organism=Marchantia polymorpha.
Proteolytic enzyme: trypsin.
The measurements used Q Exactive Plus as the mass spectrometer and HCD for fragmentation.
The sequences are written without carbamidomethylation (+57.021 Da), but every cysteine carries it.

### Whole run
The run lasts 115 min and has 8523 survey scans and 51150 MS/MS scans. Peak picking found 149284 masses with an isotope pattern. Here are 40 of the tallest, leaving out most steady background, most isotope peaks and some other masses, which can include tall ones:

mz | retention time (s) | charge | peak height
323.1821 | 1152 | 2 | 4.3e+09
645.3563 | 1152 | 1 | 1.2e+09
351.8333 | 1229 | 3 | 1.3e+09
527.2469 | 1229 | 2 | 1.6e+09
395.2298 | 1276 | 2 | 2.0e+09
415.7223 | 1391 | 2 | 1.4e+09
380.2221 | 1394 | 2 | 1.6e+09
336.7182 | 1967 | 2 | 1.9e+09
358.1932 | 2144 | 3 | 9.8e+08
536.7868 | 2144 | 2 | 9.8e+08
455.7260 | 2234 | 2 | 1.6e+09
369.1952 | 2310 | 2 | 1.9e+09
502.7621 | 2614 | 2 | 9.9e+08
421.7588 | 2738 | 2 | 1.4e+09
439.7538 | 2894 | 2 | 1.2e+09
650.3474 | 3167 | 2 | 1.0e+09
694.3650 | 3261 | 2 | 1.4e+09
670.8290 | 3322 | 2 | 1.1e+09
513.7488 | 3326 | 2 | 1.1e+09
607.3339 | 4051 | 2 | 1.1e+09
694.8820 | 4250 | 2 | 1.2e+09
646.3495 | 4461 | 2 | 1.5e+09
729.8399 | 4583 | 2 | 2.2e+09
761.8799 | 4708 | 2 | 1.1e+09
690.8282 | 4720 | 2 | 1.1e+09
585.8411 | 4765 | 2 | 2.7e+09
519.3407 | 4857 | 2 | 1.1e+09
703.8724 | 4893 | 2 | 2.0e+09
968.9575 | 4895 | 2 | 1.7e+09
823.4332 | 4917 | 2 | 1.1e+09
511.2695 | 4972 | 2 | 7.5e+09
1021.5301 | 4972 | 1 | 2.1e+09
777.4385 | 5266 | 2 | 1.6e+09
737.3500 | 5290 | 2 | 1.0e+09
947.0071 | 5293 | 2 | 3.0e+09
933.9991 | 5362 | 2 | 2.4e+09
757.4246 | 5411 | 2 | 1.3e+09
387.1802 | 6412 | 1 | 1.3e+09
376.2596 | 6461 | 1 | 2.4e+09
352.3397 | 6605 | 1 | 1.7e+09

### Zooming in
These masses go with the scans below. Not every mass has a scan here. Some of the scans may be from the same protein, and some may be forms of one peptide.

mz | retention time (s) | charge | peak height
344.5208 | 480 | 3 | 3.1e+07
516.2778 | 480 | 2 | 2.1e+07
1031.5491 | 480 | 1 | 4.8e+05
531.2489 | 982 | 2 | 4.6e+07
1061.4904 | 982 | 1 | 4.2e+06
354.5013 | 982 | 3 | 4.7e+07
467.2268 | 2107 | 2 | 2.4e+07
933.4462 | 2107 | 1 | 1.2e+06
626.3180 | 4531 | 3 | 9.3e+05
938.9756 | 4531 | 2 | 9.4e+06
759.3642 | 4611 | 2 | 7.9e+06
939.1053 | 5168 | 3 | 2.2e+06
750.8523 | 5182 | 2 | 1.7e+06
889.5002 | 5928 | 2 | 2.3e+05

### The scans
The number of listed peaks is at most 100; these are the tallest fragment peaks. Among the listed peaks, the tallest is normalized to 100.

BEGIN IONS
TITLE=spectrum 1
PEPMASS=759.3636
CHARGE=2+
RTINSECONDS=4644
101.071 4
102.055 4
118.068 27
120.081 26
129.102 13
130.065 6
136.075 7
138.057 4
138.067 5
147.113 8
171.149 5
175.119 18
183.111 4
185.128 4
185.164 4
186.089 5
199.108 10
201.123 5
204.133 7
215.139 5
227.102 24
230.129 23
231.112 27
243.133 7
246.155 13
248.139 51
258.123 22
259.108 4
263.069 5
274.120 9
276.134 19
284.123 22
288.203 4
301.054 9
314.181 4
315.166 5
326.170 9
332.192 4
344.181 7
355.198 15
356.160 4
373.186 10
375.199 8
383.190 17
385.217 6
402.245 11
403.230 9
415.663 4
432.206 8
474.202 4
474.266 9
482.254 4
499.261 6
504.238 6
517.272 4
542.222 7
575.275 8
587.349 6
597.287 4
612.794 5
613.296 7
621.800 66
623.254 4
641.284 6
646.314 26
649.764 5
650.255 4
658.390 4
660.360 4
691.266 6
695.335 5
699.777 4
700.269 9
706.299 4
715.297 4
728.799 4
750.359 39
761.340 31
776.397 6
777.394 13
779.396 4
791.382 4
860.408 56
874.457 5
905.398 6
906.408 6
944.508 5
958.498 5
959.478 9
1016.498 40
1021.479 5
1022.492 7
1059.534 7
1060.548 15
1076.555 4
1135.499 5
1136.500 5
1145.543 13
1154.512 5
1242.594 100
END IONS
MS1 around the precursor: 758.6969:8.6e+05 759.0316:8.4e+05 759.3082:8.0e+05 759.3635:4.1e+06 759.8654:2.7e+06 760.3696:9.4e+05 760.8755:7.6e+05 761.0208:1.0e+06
Peak assignments: 175.12 -> y1, 246.16 -> y2, 375.20 -> y3, 504.24 -> y4, 575.28 -> y5, 646.31 -> y6, 761.34 -> y7, 860.41 -> y8, 959.48 -> y9, 1016.50 -> y10, 1145.54 -> y11, 1242.59 -> y12, 621.80 -> y12++, 695.34 -> y13++, 276.13 -> b2, 373.19 -> b3, 612.79 -> y12-H2O++, 258.12 -> b2-H2O, 259.11 -> b2-NH3, 356.16 -> b3-NH3, 542.22 -> b5-NH3, 101.07 -> a1, 248.14 -> a2, 750.36 -> parent-H2O++, 199.11 -> internal PE-CO, 227.10 -> internal PE, 284.12 -> internal PEG, 383.19 -> internal PEGV, 597.29 -> internal PEGVVD, 102.06 -> immonium E, 120.08 -> immonium F, 613.30 -> y12-H2O++ isotope
Top candidate: QFPEGVVDAAEEAR
Confidence: confident, 99%
Protein: glutamate synthase (NADH) (Mp_1g25420, A0AAF6AU64)

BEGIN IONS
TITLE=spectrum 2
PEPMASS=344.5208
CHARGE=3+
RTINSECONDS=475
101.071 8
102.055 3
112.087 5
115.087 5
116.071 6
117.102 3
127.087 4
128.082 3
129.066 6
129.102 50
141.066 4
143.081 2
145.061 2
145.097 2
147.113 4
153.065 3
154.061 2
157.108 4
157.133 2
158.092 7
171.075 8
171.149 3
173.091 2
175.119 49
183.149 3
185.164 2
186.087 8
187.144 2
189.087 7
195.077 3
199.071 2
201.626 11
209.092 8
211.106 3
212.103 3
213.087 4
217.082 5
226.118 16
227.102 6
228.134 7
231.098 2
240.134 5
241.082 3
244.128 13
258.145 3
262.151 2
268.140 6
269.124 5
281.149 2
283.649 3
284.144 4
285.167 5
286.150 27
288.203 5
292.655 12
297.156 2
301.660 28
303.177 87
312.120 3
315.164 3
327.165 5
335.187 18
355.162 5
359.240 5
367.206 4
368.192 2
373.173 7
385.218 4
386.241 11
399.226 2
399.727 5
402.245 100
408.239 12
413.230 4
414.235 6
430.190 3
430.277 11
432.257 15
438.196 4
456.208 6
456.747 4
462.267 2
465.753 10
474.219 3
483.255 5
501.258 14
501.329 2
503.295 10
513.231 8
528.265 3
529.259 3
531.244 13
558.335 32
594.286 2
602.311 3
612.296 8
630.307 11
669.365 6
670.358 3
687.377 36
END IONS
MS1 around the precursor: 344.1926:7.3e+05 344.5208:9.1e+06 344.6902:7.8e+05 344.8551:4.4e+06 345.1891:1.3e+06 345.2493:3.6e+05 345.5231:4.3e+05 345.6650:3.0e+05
Peak assignments: 175.12 -> y1, 303.18 -> y2, 402.25 -> y3, 201.63 -> y3++, 558.34 -> y5, 687.38 -> y6, 408.24 -> y7++, 465.75 -> y8++, 217.08 -> b2, 173.09 -> b3++, 474.22 -> b4, 531.24 -> b5, 630.31 -> b6, 157.11 -> y1-H2O, 158.09 -> y1-NH3, 285.17 -> y2-H2O, 286.15 -> y2-NH3, 385.22 -> y3-NH3, 669.37 -> y6-H2O, 335.19 -> y6-H2O++, 399.73 -> y7-NH3++, 456.75 -> y8-H2O++, 199.07 -> b2-H2O, 327.17 -> b3-H2O, 456.21 -> b4-H2O, 513.23 -> b5-H2O, 612.30 -> b6-H2O, 189.09 -> a2, 602.31 -> a6, 228.13 -> internal VQ, 240.13 -> internal KE-H2O, 244.13 -> internal DK, 258.15 -> internal KE, 297.16 -> internal KEG-H2O, 315.16 -> internal KEG, 355.16 -> internal DKE-H2O, 373.17 -> internal DKE, 414.24 -> internal KEGV, 430.19 -> internal DKEG, 101.07 -> immonium Q, 102.06 -> immonium E, 112.09 -> immonium R-NH3
Top candidate: TDKEGVVQR
Confidence: confident, 99%
Protein: glutamate synthase (NADH) (Mp_1g25420, A0AAF6AU64)

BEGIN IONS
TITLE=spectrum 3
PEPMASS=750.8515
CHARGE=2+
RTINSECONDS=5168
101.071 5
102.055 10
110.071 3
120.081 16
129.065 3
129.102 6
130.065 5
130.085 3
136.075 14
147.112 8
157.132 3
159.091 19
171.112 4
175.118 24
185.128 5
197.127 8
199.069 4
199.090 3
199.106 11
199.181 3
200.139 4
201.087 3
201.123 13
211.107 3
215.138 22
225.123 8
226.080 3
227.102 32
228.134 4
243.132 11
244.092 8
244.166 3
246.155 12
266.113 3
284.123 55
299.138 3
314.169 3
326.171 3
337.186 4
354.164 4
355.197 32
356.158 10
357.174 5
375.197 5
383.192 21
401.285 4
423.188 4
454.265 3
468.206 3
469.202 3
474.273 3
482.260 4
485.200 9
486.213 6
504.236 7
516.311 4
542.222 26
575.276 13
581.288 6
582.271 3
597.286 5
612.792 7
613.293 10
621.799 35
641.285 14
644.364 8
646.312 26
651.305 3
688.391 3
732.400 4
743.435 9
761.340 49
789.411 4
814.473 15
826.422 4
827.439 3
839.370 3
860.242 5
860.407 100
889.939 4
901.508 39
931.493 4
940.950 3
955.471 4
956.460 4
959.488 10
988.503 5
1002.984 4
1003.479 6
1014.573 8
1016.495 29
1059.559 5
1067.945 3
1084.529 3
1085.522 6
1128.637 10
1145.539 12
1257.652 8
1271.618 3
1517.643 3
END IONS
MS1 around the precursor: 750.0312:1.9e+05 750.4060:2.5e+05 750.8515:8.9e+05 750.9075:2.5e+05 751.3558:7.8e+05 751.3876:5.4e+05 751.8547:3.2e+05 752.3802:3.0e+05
Relative to scan 1, this peptide measures about 17.02 Da lighter. The peaks in common include that scan's y4, y5, y6, y7, y8, y10, y11 and y12++. Moved by the same mass: that scan's b3 to 356.16.
Peak assignments: 175.12 -> y1, 246.16 -> y2, 375.20 -> y3, 504.24 -> y4, 575.28 -> y5, 646.31 -> y6, 761.34 -> y7, 860.41 -> y8, 1016.50 -> y10, 1145.54 -> y11, 621.80 -> y12++, 356.16 -> b3, 485.20 -> b4, 542.22 -> b5, 641.29 -> b6, 612.79 -> y12-H2O++, 613.29 -> a6, 199.11 -> internal PE-CO, 201.09 -> internal AE, 227.10 -> internal PE, 266.11 -> internal PEG-H2O, 284.12 -> internal PEG, 314.17 -> internal VVD, 357.17 -> internal VDAA, 383.19 -> internal PEGV, 482.26 -> internal PEGVV, 597.29 -> internal PEGVVD, 101.07 -> immonium Q, 102.06 -> immonium E, 120.08 -> immonium F
Top candidate: (-17.03)-QFPEGVVDAAEEAR
Confidence: confident, 99%
Protein: glutamate synthase (NADH) (Mp_1g25420, A0AAF6AU64)

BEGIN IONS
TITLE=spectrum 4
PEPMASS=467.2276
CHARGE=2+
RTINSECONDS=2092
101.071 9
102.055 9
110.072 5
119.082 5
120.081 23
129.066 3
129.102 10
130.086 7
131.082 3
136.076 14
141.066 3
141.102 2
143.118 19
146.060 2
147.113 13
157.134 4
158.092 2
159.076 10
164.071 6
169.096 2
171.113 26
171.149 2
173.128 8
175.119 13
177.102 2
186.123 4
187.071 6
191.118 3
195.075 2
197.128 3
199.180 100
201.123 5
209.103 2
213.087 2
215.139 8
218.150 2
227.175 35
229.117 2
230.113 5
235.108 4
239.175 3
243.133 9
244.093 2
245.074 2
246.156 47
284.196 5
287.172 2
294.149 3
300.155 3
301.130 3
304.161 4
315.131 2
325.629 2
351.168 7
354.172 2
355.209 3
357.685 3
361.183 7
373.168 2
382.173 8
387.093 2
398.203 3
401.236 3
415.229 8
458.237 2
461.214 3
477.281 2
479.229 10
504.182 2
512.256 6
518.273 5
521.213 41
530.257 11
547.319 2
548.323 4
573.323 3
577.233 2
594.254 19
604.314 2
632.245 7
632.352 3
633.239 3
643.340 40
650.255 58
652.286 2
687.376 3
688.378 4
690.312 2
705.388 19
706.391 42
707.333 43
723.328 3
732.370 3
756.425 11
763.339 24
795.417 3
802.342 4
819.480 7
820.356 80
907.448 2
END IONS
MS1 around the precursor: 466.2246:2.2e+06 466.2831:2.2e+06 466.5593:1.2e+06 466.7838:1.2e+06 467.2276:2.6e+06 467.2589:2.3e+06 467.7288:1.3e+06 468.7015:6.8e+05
Peak assignments: 175.12 -> y1, 246.16 -> y2, 361.18 -> y3, 521.21 -> y4, 650.26 -> y5, 325.63 -> y5++, 763.34 -> y6, 382.17 -> y6++, 820.36 -> y7, 171.11 -> b2, 284.20 -> b3, 158.09 -> y1-NH3, 504.18 -> y4-NH3, 632.25 -> y5-H2O, 373.17 -> y6-H2O++, 143.12 -> a2, 300.16 -> internal GLE, 102.06 -> immonium E
Top candidate: LGLECDAR
Confidence: confident, 99%
Protein: glutamate synthase (NADH) (Mp_1g25420, A0AAF6AU64)
Probably co-isolated: ILIDQGM(+15.99)K [z=2] - 147.11 -> y1, 227.18 -> b2, 294.15 -> y2, 351.17 -> y3, 479.23 -> y4, 594.25 -> y5, 707.33 -> y6

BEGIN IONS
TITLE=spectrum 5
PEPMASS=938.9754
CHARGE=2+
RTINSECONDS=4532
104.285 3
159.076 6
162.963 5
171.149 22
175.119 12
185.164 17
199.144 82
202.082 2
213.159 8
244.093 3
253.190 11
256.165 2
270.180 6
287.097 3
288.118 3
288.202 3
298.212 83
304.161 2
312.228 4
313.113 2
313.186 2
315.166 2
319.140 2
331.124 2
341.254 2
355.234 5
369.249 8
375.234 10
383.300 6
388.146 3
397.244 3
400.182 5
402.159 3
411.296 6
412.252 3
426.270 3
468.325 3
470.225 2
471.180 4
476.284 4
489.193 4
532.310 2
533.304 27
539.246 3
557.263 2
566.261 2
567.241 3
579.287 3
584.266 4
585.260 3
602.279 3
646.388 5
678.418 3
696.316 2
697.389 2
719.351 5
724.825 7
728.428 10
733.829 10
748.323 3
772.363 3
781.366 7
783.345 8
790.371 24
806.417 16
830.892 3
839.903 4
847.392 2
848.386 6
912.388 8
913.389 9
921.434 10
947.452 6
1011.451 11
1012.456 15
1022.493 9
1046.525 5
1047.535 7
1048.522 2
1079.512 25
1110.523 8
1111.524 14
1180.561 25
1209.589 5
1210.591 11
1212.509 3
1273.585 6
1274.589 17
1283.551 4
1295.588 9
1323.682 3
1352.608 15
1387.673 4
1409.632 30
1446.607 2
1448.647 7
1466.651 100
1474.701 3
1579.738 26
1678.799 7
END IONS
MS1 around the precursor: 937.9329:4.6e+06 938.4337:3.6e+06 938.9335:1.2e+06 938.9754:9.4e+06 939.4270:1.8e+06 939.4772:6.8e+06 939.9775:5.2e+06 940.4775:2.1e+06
Peak assignments: 175.12 -> y1, 288.20 -> y2, 375.23 -> y3, 476.28 -> y4, 533.30 -> y5, 646.39 -> y6, 806.42 -> y7, 1022.49 -> y9, 1079.51 -> y10, 1180.56 -> y11, 1295.59 -> y12, 1352.61 -> y13, 1409.63 -> y14, 1466.65 -> y15, 733.83 -> y15++, 1579.74 -> y16, 790.37 -> y16++, 1678.80 -> y17, 839.90 -> y17++, 199.14 -> b2, 298.21 -> b3, 411.30 -> b4, 697.39 -> b8, 696.32 -> y14-H2O++, 1448.65 -> y15-H2O, 724.83 -> y15-H2O++, 781.37 -> y16-H2O++, 830.89 -> y17-H2O++, 171.15 -> a2, 383.30 -> a4, 185.16 -> internal VI-CO, 213.16 -> internal VI, 270.18 -> internal VIG, 287.10 -> internal GGGD, 312.23 -> internal VVI, 331.12 -> internal GGDT, 369.25 -> internal VVIG
Top candidate: VVVIGGGDTGTDCIGTSLR
Confidence: confident, 99%
Protein: glutamate synthase (NADH) (Mp_1g25420, A0AAF6AU64)
Probably co-isolated: SAENSLYVVEGM(+15.99)QFER [z=2] - 159.08 -> b2, 288.12 -> b3, 304.16 -> y2, 402.16 -> b4, 489.19 -> b5, 579.29 -> y4, 602.28 -> b6, 783.35 -> y6, 912.39 -> y7, 1011.45 -> y8, 1110.52 -> y9, 1273.59 -> y10

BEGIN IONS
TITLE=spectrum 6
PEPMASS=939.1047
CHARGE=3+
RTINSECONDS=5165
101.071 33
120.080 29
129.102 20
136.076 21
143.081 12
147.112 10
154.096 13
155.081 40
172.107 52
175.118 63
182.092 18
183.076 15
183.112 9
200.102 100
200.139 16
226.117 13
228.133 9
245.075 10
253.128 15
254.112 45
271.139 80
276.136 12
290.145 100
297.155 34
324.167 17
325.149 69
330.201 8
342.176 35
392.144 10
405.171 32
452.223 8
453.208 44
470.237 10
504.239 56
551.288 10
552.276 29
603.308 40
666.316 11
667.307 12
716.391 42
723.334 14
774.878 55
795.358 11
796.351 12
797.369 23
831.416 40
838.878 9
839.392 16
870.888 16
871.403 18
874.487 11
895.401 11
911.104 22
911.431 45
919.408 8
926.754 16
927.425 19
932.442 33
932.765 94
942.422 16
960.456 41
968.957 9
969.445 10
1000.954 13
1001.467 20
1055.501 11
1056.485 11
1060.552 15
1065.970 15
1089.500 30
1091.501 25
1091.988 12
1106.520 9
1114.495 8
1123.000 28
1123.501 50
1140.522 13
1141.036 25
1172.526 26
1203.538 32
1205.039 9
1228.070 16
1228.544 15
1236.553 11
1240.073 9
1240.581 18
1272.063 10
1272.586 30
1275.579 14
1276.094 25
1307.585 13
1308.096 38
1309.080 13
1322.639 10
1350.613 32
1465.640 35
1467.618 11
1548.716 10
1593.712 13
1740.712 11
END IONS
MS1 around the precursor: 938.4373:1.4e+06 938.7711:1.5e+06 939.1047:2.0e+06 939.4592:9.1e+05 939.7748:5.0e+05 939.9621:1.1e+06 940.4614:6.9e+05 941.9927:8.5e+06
Peak assignments: 175.12 -> y1, 290.15 -> y2, 405.17 -> y3, 504.24 -> y4, 603.31 -> y5, 716.39 -> y6, 831.42 -> y7, 1089.50 -> y9, 1203.54 -> y10, 1350.61 -> y11, 1465.64 -> y12, 797.37 -> y13++, 870.89 -> y14++, 1000.95 -> y16++, 1123.00 -> y18++, 1172.53 -> y19++, 1236.55 -> y20++, 1307.59 -> y22++, 200.10 -> b2, 271.14 -> b3, 342.18 -> b4, 470.24 -> b5, 927.43 -> b16++, 968.96 -> y16-CH4SO++, 182.09 -> b2-H2O, 183.08 -> b2-NH3, 253.13 -> b3-H2O, 254.11 -> b3-NH3, 324.17 -> b4-H2O, 325.15 -> b4-NH3, 452.22 -> b5-H2O, 453.21 -> b5-NH3, 551.29 -> b6-H2O, 552.28 -> b6-NH3, 666.32 -> b7-H2O, 667.31 -> b7-NH3, 795.36 -> b8-H2O, 796.35 -> b8-NH3, 942.42 -> b9-H2O, 1055.50 -> b10-H2O, 1056.49 -> b10-NH3, 723.33 -> b13-H2O++, 101.07 -> a1, 172.11 -> a2, 932.77 -> parent-NH3+++, 143.08 -> internal AA, 200.14 -> internal QV-CO, 228.13 -> internal QV, 245.08 -> internal DE, 276.14 -> internal M(+15.99)K, 392.14 -> internal DEF, 120.08 -> immonium F, 1123.50 -> y18++ isotope, 1308.10 -> y22++ isotope
Top candidate: QAAAQVDEFIM(+15.99)KDFNEEDLVVDDR via the M+2 peak
Confidence: confident, 99%
Protein: glutamate synthase (NADH) (Mp_1g25420, A0AAF6AU64)

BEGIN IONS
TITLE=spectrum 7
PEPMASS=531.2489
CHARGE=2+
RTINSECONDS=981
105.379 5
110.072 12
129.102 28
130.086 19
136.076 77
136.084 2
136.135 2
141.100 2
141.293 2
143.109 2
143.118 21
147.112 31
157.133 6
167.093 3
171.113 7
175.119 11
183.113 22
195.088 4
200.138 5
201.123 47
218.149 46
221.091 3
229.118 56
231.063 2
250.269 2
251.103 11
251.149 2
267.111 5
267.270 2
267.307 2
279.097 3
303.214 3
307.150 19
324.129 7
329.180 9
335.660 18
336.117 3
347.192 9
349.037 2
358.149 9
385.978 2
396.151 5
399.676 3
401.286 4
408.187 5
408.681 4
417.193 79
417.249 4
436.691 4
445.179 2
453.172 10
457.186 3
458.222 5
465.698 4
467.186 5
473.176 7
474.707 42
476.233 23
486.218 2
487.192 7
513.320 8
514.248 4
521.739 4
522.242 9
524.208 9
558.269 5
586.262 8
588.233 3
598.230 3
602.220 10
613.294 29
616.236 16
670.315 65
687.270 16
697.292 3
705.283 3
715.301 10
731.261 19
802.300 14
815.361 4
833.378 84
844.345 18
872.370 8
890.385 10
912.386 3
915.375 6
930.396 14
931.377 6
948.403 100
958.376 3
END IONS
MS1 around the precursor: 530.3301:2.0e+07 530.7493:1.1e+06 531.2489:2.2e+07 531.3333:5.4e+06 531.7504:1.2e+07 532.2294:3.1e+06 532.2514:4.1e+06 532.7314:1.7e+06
Peak assignments: 147.11 -> y1, 218.15 -> y2, 347.19 -> y3, 476.23 -> y4, 613.29 -> y5, 307.15 -> y5++, 670.32 -> y6, 335.66 -> y6++, 833.38 -> y7, 417.19 -> y7++, 948.40 -> y8, 474.71 -> y8++, 229.12 -> b2, 586.26 -> b5, 715.30 -> b6, 844.35 -> b7, 915.38 -> b8, 129.10 -> y1-H2O, 130.09 -> y1-NH3, 200.14 -> y2-H2O, 329.18 -> y3-H2O, 458.22 -> y4-H2O, 815.36 -> y7-H2O, 408.19 -> y7-H2O++, 408.68 -> y7-NH3++, 930.40 -> y8-H2O, 931.38 -> y8-NH3, 465.70 -> y8-H2O++, 697.29 -> b6-H2O, 201.12 -> a2, 558.27 -> a5, 522.24 -> parent-H2O++, 167.09 -> internal GH-CO, 195.09 -> internal GH, 221.09 -> internal YG, 251.10 -> internal DY-CO, 279.10 -> internal DY, 324.13 -> internal GHE, 336.12 -> internal DYG, 358.15 -> internal YGH, 396.15 -> internal HEE, 453.17 -> internal GHEE, 467.19 -> internal HEEA, 473.18 -> internal DYGH, 487.19 -> internal YGHE, 110.07 -> immonium H, 136.08 -> immonium Y
Top candidate: IDYGHEEAK
Confidence: confident, 99%
Protein: glutamate synthase (NADH) (Mp_1g25420, A0AAF6AU64)

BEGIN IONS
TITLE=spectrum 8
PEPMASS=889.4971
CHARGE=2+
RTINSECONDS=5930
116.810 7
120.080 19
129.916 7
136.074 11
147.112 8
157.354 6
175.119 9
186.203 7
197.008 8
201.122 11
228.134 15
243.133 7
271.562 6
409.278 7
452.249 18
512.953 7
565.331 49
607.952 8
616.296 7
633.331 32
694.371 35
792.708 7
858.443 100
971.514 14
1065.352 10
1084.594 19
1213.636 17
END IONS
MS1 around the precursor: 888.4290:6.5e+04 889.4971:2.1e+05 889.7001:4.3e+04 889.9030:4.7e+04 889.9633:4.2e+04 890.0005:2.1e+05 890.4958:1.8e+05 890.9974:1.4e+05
Peak assignments: 175.12 -> y1, 633.33 -> y5, 858.44 -> y7, 971.51 -> y8, 1084.59 -> y9, 1213.64 -> y10, 452.25 -> b4, 565.33 -> b5, 694.37 -> b6, 616.30 -> y5-NH3, 228.13 -> internal IN, 243.13 -> internal LE, 136.07 -> immonium Y
Top candidate: (-17.03)-QLINLELLPQPPYTR
Confidence: confident, 99%
Protein: glutamate synthase (NADH) (Mp_1g25420, A0AAF6AU64)

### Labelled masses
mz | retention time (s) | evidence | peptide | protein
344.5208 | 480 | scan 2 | TDKEGVVQR | glutamate synthase (NADH) (A0AAF6AU64)
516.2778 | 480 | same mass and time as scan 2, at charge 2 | TDKEGVVQR | glutamate synthase (NADH) (A0AAF6AU64)
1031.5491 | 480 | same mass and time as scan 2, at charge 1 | TDKEGVVQR | glutamate synthase (NADH) (A0AAF6AU64)
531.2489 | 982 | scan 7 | IDYGHEEAK | glutamate synthase (NADH) (A0AAF6AU64)
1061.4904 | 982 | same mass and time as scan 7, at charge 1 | IDYGHEEAK | glutamate synthase (NADH) (A0AAF6AU64)
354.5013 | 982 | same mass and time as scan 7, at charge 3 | IDYGHEEAK | glutamate synthase (NADH) (A0AAF6AU64)
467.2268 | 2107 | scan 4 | LGLECDAR | glutamate synthase (NADH) (A0AAF6AU64)
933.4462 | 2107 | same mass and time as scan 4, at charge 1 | LGLECDAR | glutamate synthase (NADH) (A0AAF6AU64)
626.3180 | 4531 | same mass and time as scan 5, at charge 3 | VVVIGGGDTGTDCIGTSLR | glutamate synthase (NADH) (A0AAF6AU64)
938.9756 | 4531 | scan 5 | VVVIGGGDTGTDCIGTSLR | glutamate synthase (NADH) (A0AAF6AU64)
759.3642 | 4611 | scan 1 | QFPEGVVDAAEEAR | glutamate synthase (NADH) (A0AAF6AU64)
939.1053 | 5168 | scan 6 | QAAAQVDEFIM(+15.99)KDFNEEDLVVDDR via the M+2 peak | glutamate synthase (NADH) (A0AAF6AU64)
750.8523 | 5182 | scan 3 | (-17.03)-QFPEGVVDAAEEAR | glutamate synthase (NADH) (A0AAF6AU64)
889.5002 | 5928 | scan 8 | (-17.03)-QLINLELLPQPPYTR | glutamate synthase (NADH) (A0AAF6AU64)

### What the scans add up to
- Scans 1, 2, 3, 4, 5, 6, 7 and 8: 7 peptides of glutamate synthase (NADH) (Mp_1g25420, A0AAF6AU64). These scans cover residues 1936-1944, 2034-2052, 2057-2071, 2086-2094, 2171-2178, 2217-2240 and 2278-2291 of its 2331 residues.